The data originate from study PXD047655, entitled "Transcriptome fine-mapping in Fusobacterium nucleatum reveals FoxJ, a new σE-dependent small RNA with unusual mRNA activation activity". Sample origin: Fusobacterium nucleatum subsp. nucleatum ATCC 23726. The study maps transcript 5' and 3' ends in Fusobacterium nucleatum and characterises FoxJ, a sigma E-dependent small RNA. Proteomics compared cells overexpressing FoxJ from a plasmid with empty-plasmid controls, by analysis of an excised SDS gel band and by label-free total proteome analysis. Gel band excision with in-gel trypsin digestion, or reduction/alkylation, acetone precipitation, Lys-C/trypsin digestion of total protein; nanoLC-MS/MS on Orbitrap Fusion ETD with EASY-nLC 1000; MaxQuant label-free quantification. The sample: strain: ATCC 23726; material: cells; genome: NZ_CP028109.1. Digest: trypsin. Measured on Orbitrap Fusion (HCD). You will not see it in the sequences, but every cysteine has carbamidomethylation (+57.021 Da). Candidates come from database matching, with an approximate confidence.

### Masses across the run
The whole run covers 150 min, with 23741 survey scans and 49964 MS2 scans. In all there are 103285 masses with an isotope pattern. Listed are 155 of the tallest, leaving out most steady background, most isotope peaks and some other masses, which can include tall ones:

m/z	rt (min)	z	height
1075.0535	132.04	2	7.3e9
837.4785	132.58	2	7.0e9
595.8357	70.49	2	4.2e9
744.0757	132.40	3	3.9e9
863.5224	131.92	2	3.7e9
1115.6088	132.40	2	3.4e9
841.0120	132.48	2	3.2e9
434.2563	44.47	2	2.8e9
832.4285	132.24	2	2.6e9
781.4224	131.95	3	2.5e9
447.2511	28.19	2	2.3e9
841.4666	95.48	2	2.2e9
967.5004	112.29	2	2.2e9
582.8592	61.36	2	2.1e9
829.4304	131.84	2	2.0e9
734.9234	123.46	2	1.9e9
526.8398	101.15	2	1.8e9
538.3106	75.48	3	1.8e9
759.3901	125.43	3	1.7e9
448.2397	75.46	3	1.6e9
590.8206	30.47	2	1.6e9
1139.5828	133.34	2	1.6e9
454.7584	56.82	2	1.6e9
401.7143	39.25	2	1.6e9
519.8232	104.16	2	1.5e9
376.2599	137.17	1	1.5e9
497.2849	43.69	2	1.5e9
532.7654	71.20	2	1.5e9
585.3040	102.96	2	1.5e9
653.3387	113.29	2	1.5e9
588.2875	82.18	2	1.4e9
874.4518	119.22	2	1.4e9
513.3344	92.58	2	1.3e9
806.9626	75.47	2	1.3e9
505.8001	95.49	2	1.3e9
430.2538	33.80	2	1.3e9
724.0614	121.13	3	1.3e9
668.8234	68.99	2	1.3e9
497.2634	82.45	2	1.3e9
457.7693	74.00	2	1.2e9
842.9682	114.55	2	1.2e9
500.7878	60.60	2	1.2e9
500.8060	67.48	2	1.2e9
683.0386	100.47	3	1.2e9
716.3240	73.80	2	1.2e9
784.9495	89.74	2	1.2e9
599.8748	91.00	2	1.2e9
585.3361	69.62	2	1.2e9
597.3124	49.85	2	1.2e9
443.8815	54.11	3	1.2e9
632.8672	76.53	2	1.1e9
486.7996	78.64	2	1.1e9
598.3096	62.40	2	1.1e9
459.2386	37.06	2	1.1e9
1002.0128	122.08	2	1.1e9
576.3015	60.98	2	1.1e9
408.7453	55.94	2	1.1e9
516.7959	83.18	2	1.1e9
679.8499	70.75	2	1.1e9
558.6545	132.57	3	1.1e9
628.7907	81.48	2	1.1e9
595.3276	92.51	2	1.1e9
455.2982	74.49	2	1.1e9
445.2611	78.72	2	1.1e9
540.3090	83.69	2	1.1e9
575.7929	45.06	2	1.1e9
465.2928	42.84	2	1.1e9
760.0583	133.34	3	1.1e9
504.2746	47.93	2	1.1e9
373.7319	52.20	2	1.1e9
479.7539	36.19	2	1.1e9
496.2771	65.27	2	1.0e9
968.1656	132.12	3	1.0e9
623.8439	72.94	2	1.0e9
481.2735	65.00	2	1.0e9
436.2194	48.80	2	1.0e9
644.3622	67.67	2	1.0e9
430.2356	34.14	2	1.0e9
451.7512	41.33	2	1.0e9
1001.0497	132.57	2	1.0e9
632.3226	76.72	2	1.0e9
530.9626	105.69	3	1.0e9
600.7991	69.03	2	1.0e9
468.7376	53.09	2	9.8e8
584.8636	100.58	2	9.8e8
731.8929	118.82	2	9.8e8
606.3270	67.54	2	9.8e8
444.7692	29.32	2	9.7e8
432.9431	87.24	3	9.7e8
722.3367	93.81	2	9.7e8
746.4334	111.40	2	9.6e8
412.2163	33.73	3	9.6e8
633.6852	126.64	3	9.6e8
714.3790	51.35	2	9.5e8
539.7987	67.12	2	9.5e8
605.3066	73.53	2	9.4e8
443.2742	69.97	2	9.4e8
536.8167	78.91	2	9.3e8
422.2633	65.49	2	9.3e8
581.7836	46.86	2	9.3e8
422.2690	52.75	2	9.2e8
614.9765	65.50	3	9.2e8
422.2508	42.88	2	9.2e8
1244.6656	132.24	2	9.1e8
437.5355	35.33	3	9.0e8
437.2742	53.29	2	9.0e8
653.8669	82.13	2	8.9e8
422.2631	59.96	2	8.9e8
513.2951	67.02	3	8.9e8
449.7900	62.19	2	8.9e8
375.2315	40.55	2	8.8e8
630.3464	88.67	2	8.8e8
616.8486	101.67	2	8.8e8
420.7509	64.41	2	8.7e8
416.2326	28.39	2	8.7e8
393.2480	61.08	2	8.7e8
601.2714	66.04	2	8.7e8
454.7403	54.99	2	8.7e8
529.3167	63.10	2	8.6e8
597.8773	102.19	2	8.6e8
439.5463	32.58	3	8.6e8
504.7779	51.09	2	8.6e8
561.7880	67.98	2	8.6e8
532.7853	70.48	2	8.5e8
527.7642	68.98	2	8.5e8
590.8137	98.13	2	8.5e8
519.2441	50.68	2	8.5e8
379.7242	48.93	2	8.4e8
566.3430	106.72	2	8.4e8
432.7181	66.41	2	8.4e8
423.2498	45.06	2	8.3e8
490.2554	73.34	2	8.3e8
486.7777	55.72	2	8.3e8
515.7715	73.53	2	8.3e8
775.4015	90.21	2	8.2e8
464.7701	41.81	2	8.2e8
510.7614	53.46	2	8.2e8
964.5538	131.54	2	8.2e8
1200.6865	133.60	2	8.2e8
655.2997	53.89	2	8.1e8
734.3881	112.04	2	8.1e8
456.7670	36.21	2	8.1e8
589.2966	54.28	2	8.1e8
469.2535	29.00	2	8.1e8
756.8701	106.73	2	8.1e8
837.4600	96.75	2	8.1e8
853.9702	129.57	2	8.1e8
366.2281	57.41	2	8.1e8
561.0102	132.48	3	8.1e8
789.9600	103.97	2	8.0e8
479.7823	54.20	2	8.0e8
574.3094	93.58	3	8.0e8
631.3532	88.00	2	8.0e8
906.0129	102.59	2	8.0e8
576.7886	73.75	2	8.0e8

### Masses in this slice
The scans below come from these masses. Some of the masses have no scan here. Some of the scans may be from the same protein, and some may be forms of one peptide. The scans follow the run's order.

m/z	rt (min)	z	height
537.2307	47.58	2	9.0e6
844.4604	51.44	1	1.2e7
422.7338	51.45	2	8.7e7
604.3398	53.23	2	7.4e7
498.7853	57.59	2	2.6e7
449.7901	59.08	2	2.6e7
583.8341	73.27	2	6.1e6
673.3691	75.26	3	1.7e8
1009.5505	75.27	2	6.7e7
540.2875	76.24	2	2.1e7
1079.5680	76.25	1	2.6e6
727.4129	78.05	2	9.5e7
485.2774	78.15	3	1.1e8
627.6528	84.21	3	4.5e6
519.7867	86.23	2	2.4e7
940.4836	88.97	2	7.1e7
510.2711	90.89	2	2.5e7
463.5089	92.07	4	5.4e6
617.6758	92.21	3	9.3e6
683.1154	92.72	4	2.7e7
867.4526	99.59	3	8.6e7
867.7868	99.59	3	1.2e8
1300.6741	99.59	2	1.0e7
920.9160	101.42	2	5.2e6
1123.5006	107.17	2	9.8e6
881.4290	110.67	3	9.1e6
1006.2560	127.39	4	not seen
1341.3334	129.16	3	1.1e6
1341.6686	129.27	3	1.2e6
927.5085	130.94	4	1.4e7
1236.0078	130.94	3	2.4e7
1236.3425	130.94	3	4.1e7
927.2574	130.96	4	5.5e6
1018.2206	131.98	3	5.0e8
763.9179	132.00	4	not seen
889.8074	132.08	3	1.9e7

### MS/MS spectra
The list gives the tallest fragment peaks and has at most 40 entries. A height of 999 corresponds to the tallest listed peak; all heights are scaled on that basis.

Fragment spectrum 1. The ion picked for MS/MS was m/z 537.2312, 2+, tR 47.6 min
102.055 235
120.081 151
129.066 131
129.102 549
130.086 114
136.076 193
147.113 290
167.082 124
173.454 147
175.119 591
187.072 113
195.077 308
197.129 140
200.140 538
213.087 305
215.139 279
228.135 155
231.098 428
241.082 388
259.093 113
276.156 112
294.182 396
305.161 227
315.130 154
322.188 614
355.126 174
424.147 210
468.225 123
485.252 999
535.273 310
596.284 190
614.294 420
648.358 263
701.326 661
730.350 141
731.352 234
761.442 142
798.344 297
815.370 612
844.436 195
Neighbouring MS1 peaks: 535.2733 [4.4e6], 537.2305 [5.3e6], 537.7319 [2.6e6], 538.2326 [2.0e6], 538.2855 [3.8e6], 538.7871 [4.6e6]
Best match: EENSEYFR (prob. 99%)
Source protein: 4-hydroxybutyrate coenzyme A transferase (cat, D5RAM8)
Ion assignments: 485.252: y3+; 701.326: y5+; 322.188: y2+; 815.370: y6+; 175.119: y1+; 231.098: a2+; 614.294: y4+; 241.082: b2-H2O+; 798.344: y6-NH3+; 102.055: a1+; 305.161: y2-NH3+; 136.076: imm(Y); 596.284: y4-H2O+; 355.126: b3-H2O+; 120.081: imm(F); 468.225: y3-NH3+; 259.093: b2+

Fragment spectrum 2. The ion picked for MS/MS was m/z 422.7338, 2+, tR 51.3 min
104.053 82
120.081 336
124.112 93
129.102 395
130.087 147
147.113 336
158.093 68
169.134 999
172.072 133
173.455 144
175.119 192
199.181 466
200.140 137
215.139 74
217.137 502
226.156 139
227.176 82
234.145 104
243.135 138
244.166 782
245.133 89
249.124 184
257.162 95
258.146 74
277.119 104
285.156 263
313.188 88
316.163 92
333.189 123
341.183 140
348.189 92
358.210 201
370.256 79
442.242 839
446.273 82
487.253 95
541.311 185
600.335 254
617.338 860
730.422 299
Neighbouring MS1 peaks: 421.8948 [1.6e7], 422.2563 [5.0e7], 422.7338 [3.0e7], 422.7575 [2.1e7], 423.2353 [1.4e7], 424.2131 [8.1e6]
Best match: LMLENPK (prob. 99%)
Source protein: Ion-translocating oxidoreductase complex subunit C (rnfC, D5RF80)
Ion assignments: 244.166: y2+; 217.137: a2+; 129.102: y1-H2O+; 147.113: y1+; 600.335: y5+; 130.087: y1-NH3+; 341.183: y3-NH3+; 226.156: y2-H2O+; 487.253: b4+; 245.133: b2+; 104.053: imm(M)
Apparently also in the isolation window: ILGNIASR, charge 2, m/z 422.26; its peaks: 175.119: y1+; 227.176: b2+; 333.189: y3+; 446.273: y4+; 617.338: y6+; 730.422: y7+

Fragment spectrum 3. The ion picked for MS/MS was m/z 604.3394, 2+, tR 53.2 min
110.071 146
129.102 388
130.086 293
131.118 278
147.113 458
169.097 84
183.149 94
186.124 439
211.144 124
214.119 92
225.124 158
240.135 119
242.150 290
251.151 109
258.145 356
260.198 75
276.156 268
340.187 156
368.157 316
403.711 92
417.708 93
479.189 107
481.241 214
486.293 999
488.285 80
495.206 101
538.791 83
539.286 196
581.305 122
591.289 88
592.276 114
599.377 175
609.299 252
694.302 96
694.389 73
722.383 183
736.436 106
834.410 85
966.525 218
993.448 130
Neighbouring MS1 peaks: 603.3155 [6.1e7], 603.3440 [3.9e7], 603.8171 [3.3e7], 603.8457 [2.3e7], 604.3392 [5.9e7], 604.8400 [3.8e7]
Best match: IQTEHLPIEK (prob. 99%)
Source protein: Ion-translocating oxidoreductase complex subunit C (rnfC, D5RF80)
Ion assignments: 486.293: y4+; 147.113: y1+; 129.102: y1-H2O+; 258.145: y2-H2O+; 368.157: int TEH; 130.086: y1-NH3+; 242.150: b2+; 276.156: y2+; 609.299: b5+; 966.525: y8+; 481.241: int TEHL; 539.286: y9-NH3++; 722.383: b6+; 599.377: y5+; 225.124: b2-NH3+; 340.187: int PIE; 110.071: imm(H); 211.144: int LP; 581.305: a5+; 592.276: b5-NH3+; 251.151: int HL; 736.436: y6+; 183.149: int LP-CO; 591.289: b5-H2O+; 538.791: y9-H2O++; 694.389: a6+

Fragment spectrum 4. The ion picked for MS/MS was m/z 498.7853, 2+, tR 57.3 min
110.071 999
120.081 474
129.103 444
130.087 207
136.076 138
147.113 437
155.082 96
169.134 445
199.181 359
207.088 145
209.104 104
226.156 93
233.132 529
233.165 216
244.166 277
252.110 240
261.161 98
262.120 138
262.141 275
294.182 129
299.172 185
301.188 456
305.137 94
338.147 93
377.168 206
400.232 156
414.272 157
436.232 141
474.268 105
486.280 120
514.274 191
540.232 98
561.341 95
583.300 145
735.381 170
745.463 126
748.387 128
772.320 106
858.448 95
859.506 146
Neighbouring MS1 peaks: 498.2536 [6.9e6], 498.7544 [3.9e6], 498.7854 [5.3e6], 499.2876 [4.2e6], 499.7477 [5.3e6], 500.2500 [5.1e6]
Best match: HNALFIGPK (prob. 99%)
Source protein: 4-hydroxybutyrate coenzyme A transferase (cat, D5RAM8)
Ion assignments: 110.071: imm(H); 120.081: imm(F); 301.188: y3+; 129.103: y1-H2O+; 147.113: y1+; 244.166: y2+; 252.110: b2+; 233.165: int LF-CO; 130.087: y1-NH3+; 299.172: int NAL; 414.272: y4+; 859.506: y8+; 583.300: b5+; 436.232: b4+; 745.463: y7+; 261.161: int LF; 155.082: int GP; 561.341: y5+; 305.137: b3-H2O+; 226.156: y2-H2O+

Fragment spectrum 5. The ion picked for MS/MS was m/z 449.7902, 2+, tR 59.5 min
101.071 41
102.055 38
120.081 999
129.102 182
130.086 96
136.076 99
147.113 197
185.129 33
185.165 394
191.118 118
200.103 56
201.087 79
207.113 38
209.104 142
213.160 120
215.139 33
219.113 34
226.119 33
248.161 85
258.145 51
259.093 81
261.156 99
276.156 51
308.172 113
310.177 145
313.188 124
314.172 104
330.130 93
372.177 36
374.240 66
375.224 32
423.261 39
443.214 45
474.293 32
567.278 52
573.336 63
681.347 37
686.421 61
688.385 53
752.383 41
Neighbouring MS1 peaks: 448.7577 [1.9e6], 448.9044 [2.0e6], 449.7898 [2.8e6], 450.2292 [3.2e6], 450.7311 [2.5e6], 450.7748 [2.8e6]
Best match: IVIAQINK (prob. 99%)
Source protein: 4-hydroxybutyrate coenzyme A transferase (cat, D5RAM8)
Ion assignments: 185.165: a2+; 147.113: y1+; 129.102: y1-H2O+; 313.188: int IAQ; 213.160: b2+; 261.156: y2+; 130.086: y1-NH3+; 374.240: y3+; 573.336: y5+; 686.421: y6+; 101.071: imm(Q)

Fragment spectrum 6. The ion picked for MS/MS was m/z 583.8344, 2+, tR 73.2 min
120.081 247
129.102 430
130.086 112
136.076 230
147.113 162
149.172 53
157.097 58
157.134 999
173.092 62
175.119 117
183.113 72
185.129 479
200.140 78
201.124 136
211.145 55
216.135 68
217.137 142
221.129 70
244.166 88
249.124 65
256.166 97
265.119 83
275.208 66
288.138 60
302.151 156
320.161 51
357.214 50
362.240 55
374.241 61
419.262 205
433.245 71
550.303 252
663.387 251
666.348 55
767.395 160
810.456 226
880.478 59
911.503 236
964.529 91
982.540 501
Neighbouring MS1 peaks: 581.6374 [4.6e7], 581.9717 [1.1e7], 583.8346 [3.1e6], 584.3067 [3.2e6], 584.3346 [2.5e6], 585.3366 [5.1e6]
Best match: AIATFLMGSKK (prob. 99%)
Source protein: 4-hydroxybutyrate coenzyme A transferase (cat, D5RAM8)
Ion assignments: 157.134: a2+; 982.540: y9+; 185.129: b2+; 129.102: y1-H2O+; 550.303: y5+; 663.387: y6+; 120.081: imm(F); 911.503: y8+; 810.456: y7+; 419.262: y4+; 147.113: y1+; 302.151: int ATF-H2O; 130.086: y1-NH3+; 256.166: b3+; 964.529: y9-H2O+; 433.245: int IATF; 221.129: int TF-CO; 216.135: int SK; 275.208: y2+; 249.124: int TF; 173.092: int AT; 362.240: y3+; 320.161: int ATF; 357.214: b4+
Apparently also in the isolation window: GVMITYENIK, charge 2, m/z 584.31; its peaks: 157.097: b2+; 288.138: b3+; 374.241: y3+; 666.348: y5+; 767.395: y6+; 880.478: y7+

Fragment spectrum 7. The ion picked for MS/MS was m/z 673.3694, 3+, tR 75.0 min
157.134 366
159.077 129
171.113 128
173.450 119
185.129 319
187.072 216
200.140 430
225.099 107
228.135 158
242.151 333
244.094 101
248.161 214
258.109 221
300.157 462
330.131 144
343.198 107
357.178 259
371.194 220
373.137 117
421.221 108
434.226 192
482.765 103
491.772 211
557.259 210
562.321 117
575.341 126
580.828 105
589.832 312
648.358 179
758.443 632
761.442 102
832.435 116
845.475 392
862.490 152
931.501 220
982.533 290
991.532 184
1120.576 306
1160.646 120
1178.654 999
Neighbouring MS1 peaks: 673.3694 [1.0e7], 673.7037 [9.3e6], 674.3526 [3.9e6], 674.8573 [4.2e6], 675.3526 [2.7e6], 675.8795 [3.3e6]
Best match: IADAEGLAVPVHSPVSGAVTK (prob. 99%)
Source protein: Ion-translocating oxidoreductase complex subunit C (rnfC, D5RF80)
Ion assignments: 1178.654: y12+; 758.443: y8+; 300.157: b3+; 845.475: y9+; 157.134: a2+; 242.151: int GLA; 185.129: b2+; 589.832: y12++; 982.533: y10+; 258.109: int ADA; 371.194: b4+; 187.072: int AD; 248.161: y2+; 491.772: y10++; 557.259: b6+; 159.077: int AD-CO; 171.113: int GL; 1160.646: y12-H2O+; 373.137: int DAEG; 562.321: y6+; 421.221: int PVHS; 225.099: int HS; 343.198: a4+; 580.828: y12-H2O++; 482.765: y10-H2O++
Apparently also in the isolation window: NLEETLTITGEK, charge 2, m/z 674.35; its peaks: 228.135: b2+; 357.178: b3+; 434.226: y4+; 648.358: y6+; 761.442: y7+; 862.490: y8+; 991.532: y9+; 1120.576: y10+

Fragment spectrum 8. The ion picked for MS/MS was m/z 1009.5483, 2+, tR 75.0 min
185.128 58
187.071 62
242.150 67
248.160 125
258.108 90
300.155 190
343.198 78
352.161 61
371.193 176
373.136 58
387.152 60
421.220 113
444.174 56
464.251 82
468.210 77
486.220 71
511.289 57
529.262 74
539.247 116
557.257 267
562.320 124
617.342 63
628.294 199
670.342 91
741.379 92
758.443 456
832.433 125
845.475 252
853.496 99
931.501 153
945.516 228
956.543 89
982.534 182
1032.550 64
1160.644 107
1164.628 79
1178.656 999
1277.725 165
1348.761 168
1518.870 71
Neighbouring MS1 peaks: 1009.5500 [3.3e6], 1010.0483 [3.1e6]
The same neutral mass as scan 7, in a different charge state and at about the same time. Shared peaks include scan 7's b4+, b6+, y2+, y6+, y8+, y9+, y10+ and y12+.
Best match: IADAEGLAVPVHSPVSGAVTK (prob. 99%)
Source protein: Ion-translocating oxidoreductase complex subunit C (rnfC, D5RF80)
Ion assignments: 1178.656: y12+; 758.443: y8+; 557.257: b6+; 845.475: y9+; 300.155: b3+; 982.534: y10+; 371.193: b4+; 1348.761: y14+; 1277.725: y13+; 248.160: y2+; 562.320: y6+; 539.247: b6-H2O+; 421.220: int PVHS; 1160.644: y12-H2O+; 741.379: b8+; 670.342: b7+; 258.108: int ADA; 343.198: a4+; 529.262: a6+; 1518.870: y16+; 242.150: int GLA; 617.342: int PVHSPV; 187.071: int AD; 387.152: int ADAE; 185.128: b2+; 373.136: int DAEG; 511.289: int PVSGAV

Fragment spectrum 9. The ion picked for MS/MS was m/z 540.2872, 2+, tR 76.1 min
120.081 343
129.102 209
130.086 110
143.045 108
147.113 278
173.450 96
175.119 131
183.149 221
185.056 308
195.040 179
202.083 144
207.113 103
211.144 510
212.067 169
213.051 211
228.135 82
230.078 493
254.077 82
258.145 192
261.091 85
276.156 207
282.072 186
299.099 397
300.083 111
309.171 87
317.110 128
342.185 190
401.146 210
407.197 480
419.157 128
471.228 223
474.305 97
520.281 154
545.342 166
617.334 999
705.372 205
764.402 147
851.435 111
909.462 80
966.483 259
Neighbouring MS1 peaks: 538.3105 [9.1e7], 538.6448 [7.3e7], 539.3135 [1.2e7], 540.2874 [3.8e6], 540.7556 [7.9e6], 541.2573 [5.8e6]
Best match: IGGFCASLVR (prob. 99%)
Source protein: 4-hydroxybutyrate coenzyme A transferase (cat, D5RAM8)
Ion assignments: 120.081: imm(F); 966.483: y9+; 705.372: y6+; 545.342: y5+; 175.119: y1+; 474.305: y4+; 228.135: b3+; 909.462: y8+
Apparently also in the isolation window: DNSFPLMEK, charge 2, m/z 540.76; its peaks: 147.113: y1+; 230.078: b2+; 276.156: y2+; 317.110: b3+; 407.197: y3+; 520.281: y4+; 617.334: y5+; 764.402: y6+; 851.435: y7+

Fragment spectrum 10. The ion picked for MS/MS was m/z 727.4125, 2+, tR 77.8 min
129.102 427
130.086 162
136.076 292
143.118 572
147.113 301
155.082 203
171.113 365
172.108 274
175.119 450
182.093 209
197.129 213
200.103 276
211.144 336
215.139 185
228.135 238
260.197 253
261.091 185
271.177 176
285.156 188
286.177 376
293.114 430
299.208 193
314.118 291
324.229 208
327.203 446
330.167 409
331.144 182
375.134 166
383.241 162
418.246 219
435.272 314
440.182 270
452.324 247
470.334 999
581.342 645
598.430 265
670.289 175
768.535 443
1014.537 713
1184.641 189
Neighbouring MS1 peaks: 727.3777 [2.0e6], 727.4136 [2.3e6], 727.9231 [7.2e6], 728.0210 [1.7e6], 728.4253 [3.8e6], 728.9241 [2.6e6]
Best match: GIVGIGGATFPTHVK (prob. 99%)
Source protein: Ion-translocating oxidoreductase complex subunit C (rnfC, D5RF80)
Ion assignments: 1014.537: y10+; 581.342: y5+; 143.118: a2+; 327.203: b4+; 129.102: y1-H2O+; 171.113: b2+; 147.113: y1+; 228.135: int GIG; 299.208: a4+; 1184.641: y12+; 285.156: int GIGG; 130.086: y1-NH3+; 383.241: y3+
Apparently also in the isolation window: QAMENLGIKPLIK, charge 2, m/z 727.92; its peaks: 200.103: b2+; 260.197: y2+; 331.144: b3+; 470.334: y4+; 598.430: y5+; 768.535: y7+

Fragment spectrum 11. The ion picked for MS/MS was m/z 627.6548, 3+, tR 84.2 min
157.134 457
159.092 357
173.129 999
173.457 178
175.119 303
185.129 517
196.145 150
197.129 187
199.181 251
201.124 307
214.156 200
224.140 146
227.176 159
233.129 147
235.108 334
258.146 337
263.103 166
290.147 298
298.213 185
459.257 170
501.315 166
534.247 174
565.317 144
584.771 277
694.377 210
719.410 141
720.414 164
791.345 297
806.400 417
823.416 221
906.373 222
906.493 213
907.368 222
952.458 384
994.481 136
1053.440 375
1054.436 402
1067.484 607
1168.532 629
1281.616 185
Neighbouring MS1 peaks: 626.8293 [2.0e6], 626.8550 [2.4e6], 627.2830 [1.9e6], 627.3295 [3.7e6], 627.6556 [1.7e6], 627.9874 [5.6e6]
Best match: GTSGLLALTN[+0.9840]EEMRPYK (prob. 90%)
Source protein: Ion-translocating oxidoreductase complex subunit C (rnfC, D5RF80)
Ion assignments: 1168.532: y9+; 1067.484: y8+; 952.458: y7+; 258.146: int SGL; 584.771: y9++; 823.416: y6+; 694.377: y5+; 1281.616: y10+; 298.213: int LLA; 534.247: y8++

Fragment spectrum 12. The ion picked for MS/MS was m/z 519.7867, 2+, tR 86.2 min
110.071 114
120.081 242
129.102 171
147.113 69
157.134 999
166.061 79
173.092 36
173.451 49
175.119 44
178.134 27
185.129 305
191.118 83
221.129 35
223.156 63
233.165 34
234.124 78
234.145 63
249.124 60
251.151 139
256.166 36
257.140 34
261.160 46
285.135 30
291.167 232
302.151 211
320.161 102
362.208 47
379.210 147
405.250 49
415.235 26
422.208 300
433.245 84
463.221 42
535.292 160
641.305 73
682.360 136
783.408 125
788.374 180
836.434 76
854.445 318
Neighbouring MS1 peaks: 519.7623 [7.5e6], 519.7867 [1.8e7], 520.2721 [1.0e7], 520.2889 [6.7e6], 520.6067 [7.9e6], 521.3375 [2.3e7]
Relative to scan 6, the neutral mass is about 128.10 Da lighter. The peaks in common include scan 6's b2+, b3+ and y1+. Moved by the same mass: that scan's y3+ to 234.145 (y2+ here), y4+ to 291.167 (y3+ here), y5+ to 422.208 (y4+ here), y6+ to 535.292 (y5+ here), y7+ to 682.360 (y6+ here).
Best match: AIATFLMGSK (prob. 99%)
Source protein: 4-hydroxybutyrate coenzyme A transferase (cat, D5RAM8)
Ion assignments: 157.134: a2+; 854.445: y8+; 185.129: b2+; 422.208: y4+; 120.081: imm(F); 291.167: y3+; 302.151: int ATF-H2O; 129.102: y1-H2O+; 535.292: y5+; 682.360: y6+; 783.408: y7+; 320.161: int ATF; 433.245: int IATF; 836.434: y8-H2O+; 147.113: y1+; 234.145: y2+; 249.124: int TF; 362.208: int TFL; 261.160: int FL; 173.092: int AT; 256.166: b3+; 221.129: int TF-CO; 233.165: int FL-CO

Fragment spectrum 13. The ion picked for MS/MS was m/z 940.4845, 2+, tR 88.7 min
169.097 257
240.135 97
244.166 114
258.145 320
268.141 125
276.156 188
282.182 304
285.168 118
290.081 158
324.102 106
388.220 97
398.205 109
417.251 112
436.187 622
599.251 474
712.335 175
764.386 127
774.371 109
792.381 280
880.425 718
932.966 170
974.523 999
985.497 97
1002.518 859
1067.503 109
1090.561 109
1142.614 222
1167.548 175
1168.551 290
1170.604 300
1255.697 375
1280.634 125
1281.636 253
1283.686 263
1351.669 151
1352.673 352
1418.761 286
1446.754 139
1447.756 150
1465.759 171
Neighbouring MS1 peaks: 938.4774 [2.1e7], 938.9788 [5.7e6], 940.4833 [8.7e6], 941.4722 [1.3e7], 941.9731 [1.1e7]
Best match: GTSGLLALTNEEMRPYK (prob. 60%) or other (prob. 40%)
Source protein: Ion-translocating oxidoreductase complex subunit C (rnfC, D5RF80), if the peptide is right
Ion assignments: 1167.548: y9+; 1351.669: y11+; 1447.756: y12-H2O+ M+1; 1446.754: y12-H2O+; 1280.634: y10+; 398.205: b5-H2O+
Apparently also in the isolation window: QRYWGTPIPALYCEK, charge 2, m/z 941.47; its peaks: 276.156: y2+; 285.168: b2+; 436.187: y3+; 599.251: y4+; 712.335: y5+; 792.381: b6+; 880.425: y7+; 1002.518: b8+; 1090.561: y9+; 1170.604: b10+; 1283.686: b11+

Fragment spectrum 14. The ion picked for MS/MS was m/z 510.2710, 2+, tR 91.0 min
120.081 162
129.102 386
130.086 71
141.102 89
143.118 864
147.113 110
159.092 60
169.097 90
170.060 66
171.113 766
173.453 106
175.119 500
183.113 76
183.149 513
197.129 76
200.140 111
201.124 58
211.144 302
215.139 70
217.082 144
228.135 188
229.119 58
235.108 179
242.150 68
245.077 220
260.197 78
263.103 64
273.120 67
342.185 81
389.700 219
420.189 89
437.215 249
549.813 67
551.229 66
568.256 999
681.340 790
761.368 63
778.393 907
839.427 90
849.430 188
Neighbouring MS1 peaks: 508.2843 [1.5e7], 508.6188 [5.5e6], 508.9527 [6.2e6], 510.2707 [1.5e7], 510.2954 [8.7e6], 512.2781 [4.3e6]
Best match: GLAPLMFDR (prob. 99%)
Source protein: Ion-translocating oxidoreductase complex subunit C (rnfC, D5RF80)
Ion assignments: 568.256: y4+; 778.393: y6+; 143.118: a2+; 681.340: y5+; 171.113: b2+; 183.149: int PL-CO; 175.119: y1+; 211.144: int PL; 437.215: y3+; 389.700: y6++; 849.430: y7+; 235.108: int FD-CO; 120.081: imm(F); 169.097: int AP; 420.189: y3-NH3+; 141.102: int AP-CO; 342.185: int PLM; 242.150: b3+; 273.120: y2-NH3+; 551.229: y4-NH3+; 263.103: int FD; 761.368: y6-NH3+

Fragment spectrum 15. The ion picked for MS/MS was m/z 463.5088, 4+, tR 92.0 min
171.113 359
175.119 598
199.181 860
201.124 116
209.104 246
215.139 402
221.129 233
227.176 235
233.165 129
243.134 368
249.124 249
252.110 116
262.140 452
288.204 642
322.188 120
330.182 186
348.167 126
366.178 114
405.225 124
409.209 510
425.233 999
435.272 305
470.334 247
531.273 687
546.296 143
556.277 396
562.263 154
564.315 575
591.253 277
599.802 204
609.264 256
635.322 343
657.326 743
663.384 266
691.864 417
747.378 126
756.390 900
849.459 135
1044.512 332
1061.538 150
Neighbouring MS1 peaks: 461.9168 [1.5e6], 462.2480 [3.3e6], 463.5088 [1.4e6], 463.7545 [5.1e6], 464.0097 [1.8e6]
Best match: LLIEIAHPDFREELR (prob. 99%)
Source protein: 4-hydroxybutyrate coenzyme A transferase (cat, D5RAM8)
Ion assignments: 425.233: y6++; 756.390: y12++; 199.181: a2+; 531.273: y8++; 288.204: y2+; 175.119: y1+; 691.864: y11++; 215.139: int IE-CO; 243.134: int IE; 635.322: y10++; 1044.512: y8-NH3+; 209.104: int AH; 227.176: b2+; 599.802: y9++; 562.263: int FREE; 1061.538: y8+; 849.459: y6+; 747.378: y12-H2O++; 322.188: int IAH
Apparently also in the isolation window: EVHNELVEFLR, charge 3, m/z 462.25; its peaks: 366.178: b3+; 435.272: y3+; 564.315: y4+; 609.264: b5+; 663.384: y5+

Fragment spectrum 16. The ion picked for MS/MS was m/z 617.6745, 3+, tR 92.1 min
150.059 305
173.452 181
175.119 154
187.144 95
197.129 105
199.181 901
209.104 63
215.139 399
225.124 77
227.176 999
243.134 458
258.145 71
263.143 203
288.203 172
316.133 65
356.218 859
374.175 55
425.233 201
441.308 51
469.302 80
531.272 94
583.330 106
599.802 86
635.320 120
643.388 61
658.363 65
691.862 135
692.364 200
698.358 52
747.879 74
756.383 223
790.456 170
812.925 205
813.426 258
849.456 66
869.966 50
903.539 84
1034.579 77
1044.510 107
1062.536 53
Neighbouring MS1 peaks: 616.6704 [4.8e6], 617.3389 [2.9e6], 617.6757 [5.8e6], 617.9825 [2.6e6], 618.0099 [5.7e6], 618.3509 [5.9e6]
The same neutral mass as scan 15, at another charge and at about the same time. Recurring here: scan 15's y2+, y6+, y6++, y8++, y9++, y10++, y11++ and y12++.
Best match: LLIEIAHPDFREELR (prob. 99%)
Source protein: 4-hydroxybutyrate coenzyme A transferase (cat, D5RAM8)
Ion assignments: 227.176: b2+; 199.181: a2+; 356.218: int LIE; 243.134: int IE; 215.139: int IE-CO; 813.426: y13++ M+1; 756.383: y12++; 812.925: y13++; 425.233: y6++; 692.364: y11++ M+1; 288.203: y2+; 175.119: y1+; 691.862: y11++; 635.320: y10++; 1044.510: y8-NH3+; 531.272: y8++; 599.802: y9++; 469.302: b4+; 225.124: int IE-H2O; 849.456: y6+; 209.104: int AH; 441.308: a4+

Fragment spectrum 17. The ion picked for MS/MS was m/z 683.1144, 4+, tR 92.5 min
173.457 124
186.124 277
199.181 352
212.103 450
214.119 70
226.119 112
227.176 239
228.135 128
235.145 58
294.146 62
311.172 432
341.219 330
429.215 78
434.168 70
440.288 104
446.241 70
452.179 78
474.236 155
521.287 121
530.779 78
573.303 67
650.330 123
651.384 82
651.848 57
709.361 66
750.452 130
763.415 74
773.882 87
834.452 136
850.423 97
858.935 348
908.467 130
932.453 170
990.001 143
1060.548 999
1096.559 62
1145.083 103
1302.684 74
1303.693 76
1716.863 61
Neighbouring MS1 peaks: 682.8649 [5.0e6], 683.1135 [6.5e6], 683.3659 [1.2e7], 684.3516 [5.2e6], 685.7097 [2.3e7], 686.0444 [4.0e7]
Best match: ILNVPNVYVGIEDNKPEAIESMRK at M+1 (prob. 90%)
Source protein: Ion-translocating oxidoreductase complex subunit C (rnfC, D5RF80)
Ion assignments: 1060.548: y9+; 212.103: int PN; 311.172: int NVP; 199.181: a2+; 858.935: y15++; 341.219: b3+; 186.124: int NV-CO; 227.176: b2+; 474.236: int PNVY; 990.001: y17++; 834.452: y7+; 750.452: b7+; 908.467: y16++; 228.135: int LN; 650.330: y5+; 521.287: y4+; 440.288: b4+; 1145.083: y20++; 850.423: y15-NH3++; 773.882: y13++; 651.384: b6+; 530.779: y9++; 1303.693: y11+ M+1; 1302.684: y11+; 763.415: y6+; 214.119: int NV; 573.303: int PNVYV; 709.361: y12++; 1096.559: y19++; 1716.863: y15+; 651.848: y11++

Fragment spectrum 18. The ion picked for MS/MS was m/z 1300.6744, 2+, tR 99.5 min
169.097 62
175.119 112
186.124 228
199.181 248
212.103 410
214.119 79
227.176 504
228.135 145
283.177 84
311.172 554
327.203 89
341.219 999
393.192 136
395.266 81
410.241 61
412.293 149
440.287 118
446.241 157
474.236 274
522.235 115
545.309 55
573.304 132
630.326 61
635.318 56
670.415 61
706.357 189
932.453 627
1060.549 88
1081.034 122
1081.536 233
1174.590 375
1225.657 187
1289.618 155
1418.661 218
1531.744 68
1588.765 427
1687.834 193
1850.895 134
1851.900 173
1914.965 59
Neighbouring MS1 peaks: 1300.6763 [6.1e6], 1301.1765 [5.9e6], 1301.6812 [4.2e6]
Best match: ILNVPNVYVGIEDNKPEAIESMR (prob. 99%)
Source protein: Ion-translocating oxidoreductase complex subunit C (rnfC, D5RF80)
Ion assignments: 341.219: b3+; 932.453: y8+; 311.172: int NVP; 227.176: b2+; 1588.765: y14+; 212.103: int PN; 1174.590: y10+; 474.236: int PNVY; 199.181: a2+; 1081.536: y19++ M+1; 186.124: int NV-CO; 1418.661: y12+; 1687.834: y15+; 706.357: y6+; 1851.900: y16+ M+1; 1289.618: y11+; 412.293: a4+; 228.135: int LN; 393.192: y3+; 1850.895: y16+; 573.304: int PNVYV; 1081.034: y19++; 440.287: b4+; 522.235: y4+; 175.119: y1+; 327.203: int LNV; 1060.549: y9+; 214.119: int NV; 1531.744: y13+; 630.326: int PNVYVG; 410.241: int VPNV; 635.318: y5+

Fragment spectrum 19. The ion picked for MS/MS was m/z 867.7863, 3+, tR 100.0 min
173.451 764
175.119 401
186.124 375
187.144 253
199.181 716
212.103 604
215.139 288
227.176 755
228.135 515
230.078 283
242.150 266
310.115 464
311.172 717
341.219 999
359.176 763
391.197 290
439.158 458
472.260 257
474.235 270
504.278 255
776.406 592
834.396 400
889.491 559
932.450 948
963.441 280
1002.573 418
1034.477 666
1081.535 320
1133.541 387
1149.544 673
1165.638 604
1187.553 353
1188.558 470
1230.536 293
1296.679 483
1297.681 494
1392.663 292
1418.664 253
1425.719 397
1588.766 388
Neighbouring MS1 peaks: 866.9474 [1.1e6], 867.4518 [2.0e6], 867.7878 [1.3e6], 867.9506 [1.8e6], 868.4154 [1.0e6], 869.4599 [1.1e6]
Best match: ILNVPDVYVGIEDNKPEAIESMR (prob. 60%) or ILNVPNVYVGIEDNKPEAIESMR at M+1 (prob. 30%)
The fragments do not clearly separate these candidates.
Source protein: Ion-translocating oxidoreductase complex subunit C (rnfC, D5RF80) (or a close relative), if the peptide is right
Ion assignments for the leading candidate: 341.219: b3+; 932.450: y8+; 227.176: b2+; 311.172: int NVP; 199.181: a2+; 175.119: y1+; 1588.766: y14+; 1081.535: y19++; 1418.664: y12+

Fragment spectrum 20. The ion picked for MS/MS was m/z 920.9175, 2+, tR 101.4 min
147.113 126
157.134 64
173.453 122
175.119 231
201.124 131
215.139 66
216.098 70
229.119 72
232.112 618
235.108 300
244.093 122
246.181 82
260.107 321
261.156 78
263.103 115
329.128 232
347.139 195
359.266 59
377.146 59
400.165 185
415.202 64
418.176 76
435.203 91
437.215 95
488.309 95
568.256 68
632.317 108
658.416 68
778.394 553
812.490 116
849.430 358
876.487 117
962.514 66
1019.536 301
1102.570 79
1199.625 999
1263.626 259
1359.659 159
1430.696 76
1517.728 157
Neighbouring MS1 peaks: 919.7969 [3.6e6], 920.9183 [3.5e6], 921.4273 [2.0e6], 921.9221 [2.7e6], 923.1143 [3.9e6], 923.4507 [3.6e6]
Compared with scan 14, this peptide measures about 821.29 Da heavier. The peaks in common include scan 14's y1+, y3+, y4+, y6+ and y7+.
Best match: CVSACPM[+15.9949]GLAPLMFDR (prob. 99%)
Source protein: Ion-translocating oxidoreductase complex subunit C (rnfC, D5RF80)
Ion assignments: 1199.625: y11-CH4SO+; 232.112: a2+; 778.394: y6+; 849.430: y7+; 260.107: b2+; 1019.536: y9+; 1263.626: y11+; 329.128: b3-H2O+; 175.119: y1+; 347.139: b3+; 400.165: b4-H2O+; 1359.659: y12-CH4SO+; 1517.728: y14-CH4SO+; 632.317: y11++; 437.215: y3+; 1102.570: y10-CH4SO+; 418.176: b4+; 1430.696: y13-CH4SO+; 568.256: y4+; 962.514: y8+; 415.202: int PM[+15.9949]GL
Apparently also in the isolation window: DFNETDEIAM[+15.9949]GIEIVK, charge 2, m/z 920.44; its peaks: 147.113: y1+; 246.181: y2+; 263.103: b2+; 359.266: y3+; 377.146: b3+; 488.309: y4+; 658.416: y6+; 876.487: y8+

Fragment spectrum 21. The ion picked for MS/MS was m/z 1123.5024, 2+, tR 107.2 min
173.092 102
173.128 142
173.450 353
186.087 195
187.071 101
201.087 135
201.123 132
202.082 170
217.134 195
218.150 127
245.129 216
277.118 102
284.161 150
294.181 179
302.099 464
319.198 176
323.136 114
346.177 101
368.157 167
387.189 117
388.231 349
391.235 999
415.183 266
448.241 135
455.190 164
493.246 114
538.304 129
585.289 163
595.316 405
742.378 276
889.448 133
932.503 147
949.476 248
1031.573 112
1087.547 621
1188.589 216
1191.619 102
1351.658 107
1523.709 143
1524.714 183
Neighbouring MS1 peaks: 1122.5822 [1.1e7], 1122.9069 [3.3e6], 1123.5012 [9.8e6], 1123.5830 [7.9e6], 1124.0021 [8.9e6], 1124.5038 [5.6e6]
Best match: EAANSSYGDYTPTFFFETAK (prob. 99%)
Source protein: 4-hydroxybutyrate coenzyme A transferase (cat, D5RAM8)
Ion assignments: 1087.547: y9+; 742.378: y6+; 1188.589: y10+; 1524.714: y13+ M+1; 319.198: y3+; 368.157: b4-H2O+; 455.190: b5-H2O+; 1523.709: y13+; 448.241: y4+; 201.087: b2+; 889.448: y7+; 201.123: y2-NH3+; 218.150: y2+; 493.246: int PTFF; 1351.658: y11+; 173.092: a2+; 346.177: int PTF

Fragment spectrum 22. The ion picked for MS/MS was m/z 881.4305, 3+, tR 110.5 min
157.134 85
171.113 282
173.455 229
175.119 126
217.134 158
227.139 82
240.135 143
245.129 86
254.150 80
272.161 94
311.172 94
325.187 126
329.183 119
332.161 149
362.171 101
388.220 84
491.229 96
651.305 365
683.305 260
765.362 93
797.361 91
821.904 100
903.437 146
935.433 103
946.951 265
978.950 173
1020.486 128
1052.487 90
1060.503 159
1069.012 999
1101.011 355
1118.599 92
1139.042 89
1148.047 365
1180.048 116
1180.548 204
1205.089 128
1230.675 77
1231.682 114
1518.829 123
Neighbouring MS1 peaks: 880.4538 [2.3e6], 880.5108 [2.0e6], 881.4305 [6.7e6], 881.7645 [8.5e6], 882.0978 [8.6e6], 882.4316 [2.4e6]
Best match: VAIGTPFSYILDNCGINREEM[+15.9949]AR (prob. 90%)
Source protein: Ion-translocating oxidoreductase complex subunit C (rnfC, D5RF80)
Ion assignments: 1069.012: y18-CH4SO++; 1148.047: y20-CH4SO++; 651.305: y11-CH4SO++; 1101.011: y18++; 171.113: b2+; 946.951: y16-CH4SO++; 683.305: y11++; 1180.548: y20++ M+1; 978.950: y16++; 332.161: int PFS; 903.437: y15-CH4SO++; 1020.486: y17-CH4SO++; 175.119: y1+; 1180.048: y20++; 935.433: y15++; 272.161: int IGT; 765.362: y13-CH4SO++; 797.361: y13++; 1052.487: y17++; 254.150: int IGT-H2O

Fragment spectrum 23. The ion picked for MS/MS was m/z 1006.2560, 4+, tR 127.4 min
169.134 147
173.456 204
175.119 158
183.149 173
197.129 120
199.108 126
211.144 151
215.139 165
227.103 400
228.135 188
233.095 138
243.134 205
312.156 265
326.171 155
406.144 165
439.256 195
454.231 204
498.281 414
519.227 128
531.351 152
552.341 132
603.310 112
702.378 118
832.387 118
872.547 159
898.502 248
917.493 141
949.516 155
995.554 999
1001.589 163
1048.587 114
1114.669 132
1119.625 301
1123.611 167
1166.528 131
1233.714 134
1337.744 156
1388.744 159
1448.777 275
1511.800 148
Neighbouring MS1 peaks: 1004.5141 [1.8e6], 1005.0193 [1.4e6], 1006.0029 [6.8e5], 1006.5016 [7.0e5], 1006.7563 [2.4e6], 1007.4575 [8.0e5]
Best match: TLGNCFVHIDDIDYIIEEDTPIPEVQPPVVGEIER (prob. 70%) or TLGNCFVHIDNIDYIIEEDTPIPEVQPPVVGEIER at M+1 (prob. 20%)
The fragments do not clearly separate these candidates.
Source protein: 4-hydroxybutyrate coenzyme A transferase (cat, D5RAM8) (or a close relative), if the peptide is right
Ion assignments for the leading candidate: 995.554: y9+; 498.281: y9++; 1448.777: y13+; 898.502: y8+; 454.231: int PEVQ; 439.256: int IPEV; 1123.611: y10+; 215.139: b2+; 175.119: y1+; 326.171: int PEV; 197.129: b2-H2O+; 702.378: y6+; 603.310: y5+

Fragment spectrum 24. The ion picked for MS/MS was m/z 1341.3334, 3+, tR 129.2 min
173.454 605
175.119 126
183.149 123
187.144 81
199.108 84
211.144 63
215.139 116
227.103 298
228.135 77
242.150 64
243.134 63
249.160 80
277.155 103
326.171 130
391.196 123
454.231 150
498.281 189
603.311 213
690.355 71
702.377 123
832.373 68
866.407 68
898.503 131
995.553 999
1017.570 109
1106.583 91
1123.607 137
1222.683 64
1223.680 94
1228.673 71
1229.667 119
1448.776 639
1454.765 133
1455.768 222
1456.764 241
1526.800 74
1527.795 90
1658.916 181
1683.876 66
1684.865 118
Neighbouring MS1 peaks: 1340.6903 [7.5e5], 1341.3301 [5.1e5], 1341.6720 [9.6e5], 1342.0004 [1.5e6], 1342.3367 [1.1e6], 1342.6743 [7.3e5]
Best match: TLGNCFVHIDDIDYIIEEDTPIPEVQPPVVGEIER (prob. 90%)
Source protein: 4-hydroxybutyrate coenzyme A transferase (cat, D5RAM8) (or a close relative)
Ion assignments: 995.553: y9+; 1448.776: y13+; 227.103: int PE; 603.311: y5+; 498.281: y9++; 1658.916: y15+; 454.231: int PEVQ; 1123.607: y10+; 898.503: y8+; 326.171: int PEV; 175.119: y1+; 183.149: int PI-CO; 702.377: y6+; 215.139: b2+; 277.155: int YI; 1223.680: y11+ M+1; 1106.583: y10-NH3+; 199.108: int TP; 187.144: a2+; 249.160: int YI-CO; 228.135: int VQ; 832.373: b14++; 1222.683: y11+; 243.134: int IE; 211.144: int PI

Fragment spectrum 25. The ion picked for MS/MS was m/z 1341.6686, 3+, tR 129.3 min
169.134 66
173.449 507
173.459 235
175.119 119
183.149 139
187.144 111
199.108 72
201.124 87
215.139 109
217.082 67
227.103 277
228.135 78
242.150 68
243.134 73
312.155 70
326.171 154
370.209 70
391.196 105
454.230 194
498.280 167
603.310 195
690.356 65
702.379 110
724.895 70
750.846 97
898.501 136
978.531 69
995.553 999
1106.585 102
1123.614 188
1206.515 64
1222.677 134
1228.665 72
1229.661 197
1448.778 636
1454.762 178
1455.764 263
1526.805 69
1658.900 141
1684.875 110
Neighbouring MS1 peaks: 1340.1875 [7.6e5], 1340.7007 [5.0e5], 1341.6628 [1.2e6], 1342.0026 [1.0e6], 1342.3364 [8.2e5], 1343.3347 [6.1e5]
Best match: TLGNCFVHIDDIDYIIEEDTPIPEVQPPVVGEIER at M+1 (prob. 90%)
Source protein: 4-hydroxybutyrate coenzyme A transferase (cat, D5RAM8) (or a close relative)
Ion assignments: 995.553: y9+; 1448.778: y13+; 227.103: int PE; 603.310: y5+; 454.230: int PEVQ; 1123.614: y10+; 498.280: y9++; 326.171: int PEV; 1658.900: y15+; 898.501: y8+; 1222.677: y11+; 175.119: y1+; 187.144: a2+; 702.379: y6+; 215.139: b2+; 1106.585: y10-NH3+; 750.846: b13++; 228.135: int VQ; 243.134: int IE; 199.108: int TP; 724.895: y13++; 978.531: y9-NH3+; 217.082: int DT

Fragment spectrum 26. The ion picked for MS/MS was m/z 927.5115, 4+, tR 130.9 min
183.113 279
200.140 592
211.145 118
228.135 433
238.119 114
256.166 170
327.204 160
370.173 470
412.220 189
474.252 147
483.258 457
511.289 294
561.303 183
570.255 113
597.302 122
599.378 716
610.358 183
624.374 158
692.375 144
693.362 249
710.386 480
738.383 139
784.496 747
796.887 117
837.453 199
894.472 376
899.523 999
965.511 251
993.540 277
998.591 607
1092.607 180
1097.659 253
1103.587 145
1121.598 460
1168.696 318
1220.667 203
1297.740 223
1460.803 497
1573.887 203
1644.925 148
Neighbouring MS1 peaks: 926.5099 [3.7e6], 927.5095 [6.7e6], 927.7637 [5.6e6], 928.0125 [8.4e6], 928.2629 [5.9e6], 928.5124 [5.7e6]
Best match: QVPSGQLPSAVGVVVQNTGTAAAIYEAVVN[+0.9840]GKPLIEK at M+1 (prob. 90%)
Source protein: Ion-translocating oxidoreductase complex subunit C (rnfC, D5RF80)
Ion assignments: 899.523: y8+; 784.496: y7+; 599.378: y5+; 998.591: y9+; 200.140: a2+; 1460.803: y13+; 710.386: b7+; 370.173: int PSGQ; 1121.598: b12+; 483.258: int PSGQL; 228.135: b2+; 894.472: b9+; 1168.696: y11+; 511.289: int PSAVGV; 1097.659: y10+; 965.511: b10+; 693.362: b7-NH3+; 1297.740: y12+; 1573.887: y14+; 1220.667: b13+; 412.220: b4+; 256.166: int VGV; 327.204: int VVQ; 1644.925: y15+; 1103.587: b12-H2O+; 692.375: b7-H2O+; 597.302: b6+; 211.145: int LP

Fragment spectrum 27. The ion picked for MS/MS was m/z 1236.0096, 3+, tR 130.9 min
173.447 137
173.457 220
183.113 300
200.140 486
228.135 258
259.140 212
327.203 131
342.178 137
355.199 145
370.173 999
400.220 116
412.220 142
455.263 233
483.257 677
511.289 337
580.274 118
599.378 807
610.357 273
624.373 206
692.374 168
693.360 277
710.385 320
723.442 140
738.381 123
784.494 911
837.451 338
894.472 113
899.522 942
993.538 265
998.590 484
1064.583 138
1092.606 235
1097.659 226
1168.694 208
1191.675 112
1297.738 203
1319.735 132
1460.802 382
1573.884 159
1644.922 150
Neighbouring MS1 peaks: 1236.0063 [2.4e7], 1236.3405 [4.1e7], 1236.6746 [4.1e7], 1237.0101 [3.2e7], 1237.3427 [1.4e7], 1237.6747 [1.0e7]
Best match: QVPSGQLPSAVGVVVQNTGTAAAIYEAVVN[+0.9840]GKPLIEK (prob. 90%)
Source protein: Ion-translocating oxidoreductase complex subunit C (rnfC, D5RF80)
Ion assignments: 370.173: int PSGQ; 899.522: y8+; 784.494: y7+; 599.378: y5+; 483.257: int PSGQL; 200.140: a2+; 998.590: y9+; 1460.802: y13+; 511.289: int PSAVGV; 710.385: b7+; 693.360: b7-NH3+; 228.135: b2+; 1097.659: y10+; 1168.694: y11+; 1297.738: y12+; 692.374: b7-H2O+; 1573.884: y14+; 1644.922: y15+; 355.199: int PSAV; 412.220: b4+; 1064.583: b11+; 342.178: int VQN; 1319.735: b14+; 327.203: int VVQ; 580.274: b6-NH3+; 400.220: int VN[+0.9840]GK; 894.472: b9+

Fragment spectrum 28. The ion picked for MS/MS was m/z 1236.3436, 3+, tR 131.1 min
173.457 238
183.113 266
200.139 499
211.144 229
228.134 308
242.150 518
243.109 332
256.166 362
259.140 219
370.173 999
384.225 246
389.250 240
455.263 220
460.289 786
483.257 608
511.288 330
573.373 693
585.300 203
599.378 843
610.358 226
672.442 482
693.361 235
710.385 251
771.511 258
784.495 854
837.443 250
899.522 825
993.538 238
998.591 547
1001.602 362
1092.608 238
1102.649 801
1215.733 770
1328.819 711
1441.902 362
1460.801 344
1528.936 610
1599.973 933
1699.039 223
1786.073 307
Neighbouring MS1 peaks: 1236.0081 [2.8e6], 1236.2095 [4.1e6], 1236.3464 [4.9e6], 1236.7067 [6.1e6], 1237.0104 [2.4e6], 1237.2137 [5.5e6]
Best match: EVPSGQLPSAVGVVVQNTGTAAAIYEAVVN[+0.9840]GKPLIEK (prob. 60%) or other (prob. 40%)
Source protein: Ion-translocating oxidoreductase complex subunit C (rnfC, D5RF80) (or a close relative), if the peptide is right
Ion assignments: 370.173: int PSGQ; 784.495: y7+; 599.378: y5+; 899.522: y8+; 483.257: int PSGQL; 998.591: y9+; 256.166: int VGV; 1460.801: y13+; 511.288: int PSAVGV; 228.134: int AVG; 693.361: b7-H2O+

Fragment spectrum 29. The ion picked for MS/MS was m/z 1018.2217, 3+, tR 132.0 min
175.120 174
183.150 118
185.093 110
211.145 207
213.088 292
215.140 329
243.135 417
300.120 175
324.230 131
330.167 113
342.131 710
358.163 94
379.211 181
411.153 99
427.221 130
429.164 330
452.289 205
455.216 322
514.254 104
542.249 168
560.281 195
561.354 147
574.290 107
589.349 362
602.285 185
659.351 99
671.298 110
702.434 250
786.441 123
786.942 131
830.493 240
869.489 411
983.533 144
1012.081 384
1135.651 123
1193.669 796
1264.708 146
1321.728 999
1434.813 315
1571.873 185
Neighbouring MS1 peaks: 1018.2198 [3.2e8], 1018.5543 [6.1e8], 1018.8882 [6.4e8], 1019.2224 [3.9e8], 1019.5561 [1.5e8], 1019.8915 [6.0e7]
Best match: LESPDEIFVPLLQHIGAPLNPLVNVGDR (prob. 50%) or LESPDEIFVPLLQHIGAPLNPIVNVGDR (prob. 50%)
Mass alone cannot separate the I and L versions.
Source protein: Ion-translocating oxidoreductase complex subunit C (rnfC, D5RF80)
Ion assignments for the leading candidate: 1321.728: y13+; 1193.669: y11+; 342.131: int PDE; 243.135: b2+; 869.489: y8+; 1012.081: y19++; 589.349: int PLLQH; 429.164: int ESPD; 215.140: a2+; 455.216: int PDEI; 1434.813: y14+; 213.088: int PD; 702.434: int PLLQHI; 211.145: int PL; 452.289: int PLLQ; 560.281: y5+; 602.285: int PDEIF; 1571.873: y15+; 379.211: int LQH; 300.120: int SPD; 175.120: y1+; 542.249: b5+; 1264.708: y12+; 983.533: y9+; 324.230: int PLL; 786.942: y15++ M+1; 427.221: b4+; 786.441: y15++; 183.150: int PL-CO; 330.167: b3+; 185.093: int SP; 671.298: b6+; 514.254: a5+; 659.351: y6+; 358.163: int DEI

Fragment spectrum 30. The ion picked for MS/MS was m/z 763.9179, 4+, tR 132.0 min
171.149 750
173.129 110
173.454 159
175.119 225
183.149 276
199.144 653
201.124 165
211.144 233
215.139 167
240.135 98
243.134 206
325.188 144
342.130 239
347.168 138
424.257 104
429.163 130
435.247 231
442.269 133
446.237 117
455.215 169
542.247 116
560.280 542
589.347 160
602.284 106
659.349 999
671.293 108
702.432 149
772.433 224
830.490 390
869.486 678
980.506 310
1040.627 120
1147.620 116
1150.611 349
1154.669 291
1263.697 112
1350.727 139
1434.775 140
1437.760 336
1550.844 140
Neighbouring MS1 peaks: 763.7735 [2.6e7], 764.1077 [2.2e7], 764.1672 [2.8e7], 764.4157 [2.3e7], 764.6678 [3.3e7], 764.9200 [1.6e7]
Best match: LESPDEIFVPLLQHIGAPLNPLVNVGDR (prob. 45%) or LESPDEIFVPLLQHIGAPLNPIVNVGDR (prob. 45%)
Mass alone cannot separate the I and L versions.
Source protein: Ion-translocating oxidoreductase complex subunit C (rnfC, D5RF80)
Ion assignments for the leading candidate: 659.349: y6+; 869.486: y8+; 560.280: y5+; 342.130: int PDE; 435.247: y8++; 175.119: y1+; 772.433: y7+; 243.134: b2+; 455.215: int PDEI; 215.139: a2+; 589.347: int PLLQH; 702.432: int PLLQHI; 325.188: int PLN; 347.168: y3+; 429.163: int ESPD; 446.237: y4+; 542.247: b5+; 671.293: b6+; 602.284: int PDEIF; 424.257: int NPLV

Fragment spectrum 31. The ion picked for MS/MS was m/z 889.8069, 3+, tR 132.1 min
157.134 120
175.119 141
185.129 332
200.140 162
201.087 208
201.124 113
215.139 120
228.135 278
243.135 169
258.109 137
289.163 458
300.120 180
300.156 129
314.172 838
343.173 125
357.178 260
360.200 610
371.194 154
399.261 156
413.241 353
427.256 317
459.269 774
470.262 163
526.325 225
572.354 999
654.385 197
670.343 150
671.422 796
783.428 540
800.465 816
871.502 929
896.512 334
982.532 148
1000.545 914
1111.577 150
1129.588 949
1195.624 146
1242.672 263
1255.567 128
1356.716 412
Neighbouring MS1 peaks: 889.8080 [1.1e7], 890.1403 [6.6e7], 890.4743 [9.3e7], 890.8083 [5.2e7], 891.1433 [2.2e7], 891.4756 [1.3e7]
Best match: unassigned

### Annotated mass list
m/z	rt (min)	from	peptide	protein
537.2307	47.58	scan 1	EENSEYFR	cat
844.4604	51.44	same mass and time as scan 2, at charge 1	LMLENPK	rnfC
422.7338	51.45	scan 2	LMLENPK	rnfC
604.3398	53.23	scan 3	IQTEHLPIEK	rnfC
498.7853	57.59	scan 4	HNALFIGPK	cat
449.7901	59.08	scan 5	IVIAQINK	cat
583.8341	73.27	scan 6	AIATFLMGSKK	cat
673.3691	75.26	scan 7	IADAEGLAVPVHSPVSGAVTK	rnfC
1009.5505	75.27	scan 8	IADAEGLAVPVHSPVSGAVTK	rnfC
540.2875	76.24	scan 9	IGGFCASLVR	cat
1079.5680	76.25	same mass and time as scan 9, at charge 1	IGGFCASLVR	cat
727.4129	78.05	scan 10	GIVGIGGATFPTHVK	rnfC
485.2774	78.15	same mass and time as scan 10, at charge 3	GIVGIGGATFPTHVK	rnfC
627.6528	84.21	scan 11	GTSGLLALTN[+0.9840]EEMRPYK	rnfC
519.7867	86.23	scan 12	AIATFLMGSK	cat
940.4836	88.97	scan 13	GTSGLLALTNEEMRPYK (uncertain)	rnfC, if the peptide is right
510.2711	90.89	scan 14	GLAPLMFDR	rnfC
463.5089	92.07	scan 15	LLIEIAHPDFREELR	cat
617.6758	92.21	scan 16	LLIEIAHPDFREELR	cat
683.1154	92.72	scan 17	ILNVPNVYVGIEDNKPEAIESMRK at M+1	rnfC
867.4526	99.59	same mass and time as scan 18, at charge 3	ILNVPNVYVGIEDNKPEAIESMR	rnfC
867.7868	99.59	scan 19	ILNVPDVYVGIEDNKPEAIESMR (uncertain)	rnfC (or a close relative), if the peptide is right
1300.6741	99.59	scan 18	ILNVPNVYVGIEDNKPEAIESMR	rnfC
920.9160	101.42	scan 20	CVSACPM[+15.9949]GLAPLMFDR	rnfC
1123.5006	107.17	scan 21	EAANSSYGDYTPTFFFETAK	cat
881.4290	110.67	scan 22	VAIGTPFSYILDNCGINREEM[+15.9949]AR	rnfC
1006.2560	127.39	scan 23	TLGNCFVHIDDIDYIIEEDTPIPEVQPPVVGEIER (uncertain)	cat (or a close relative), if the peptide is right
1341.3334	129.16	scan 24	TLGNCFVHIDDIDYIIEEDTPIPEVQPPVVGEIER	cat (or a close relative)
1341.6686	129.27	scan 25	TLGNCFVHIDDIDYIIEEDTPIPEVQPPVVGEIER at M+1	cat (or a close relative)
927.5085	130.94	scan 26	QVPSGQLPSAVGVVVQNTGTAAAIYEAVVN[+0.9840]GKPLIEK at M+1	rnfC
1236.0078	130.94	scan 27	QVPSGQLPSAVGVVVQNTGTAAAIYEAVVN[+0.9840]GKPLIEK	rnfC
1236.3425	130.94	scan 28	EVPSGQLPSAVGVVVQNTGTAAAIYEAVVN[+0.9840]GKPLIEK (uncertain)	rnfC (or a close relative), if the peptide is right
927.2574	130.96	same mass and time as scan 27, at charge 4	QVPSGQLPSAVGVVVQNTGTAAAIYEAVVN[+0.9840]GKPLIEK	rnfC
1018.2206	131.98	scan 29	LESPDEIFVPLLQHIGAPLNPLVNVGDR (I or L uncertain)	rnfC
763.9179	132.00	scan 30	LESPDEIFVPLLQHIGAPLNPLVNVGDR (I or L uncertain)	rnfC
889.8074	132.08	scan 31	not assigned	-

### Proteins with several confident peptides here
- Scans 1, 4, 5, 6, 9, 12, 15, 16, 21, 24 and 25: 9 peptides of 4-hydroxybutyrate coenzyme A transferase (cat, D5RAM8). These scans cover residues 70-86, 89-108, 152-159, 164-198, 200-209, 267-277 and 410-424 of its 434 residues. 1 of the peptides could also come from a close relative. Scan 23 may belong here too.
- Scans 2, 3, 7, 8, 10, 11, 14, 17, 18, 20, 22, 26, 27, 29 and 30: 12 peptides of Ion-translocating oxidoreductase complex subunit C (rnfC, D5RF80). These scans cover residues 23-60, 67-87, 137-151, 180-186, 198-221, 253-289, 306-328, 350-366 and 376-391 of its 441 residues. Scans 13, 19 and 28 may belong here too.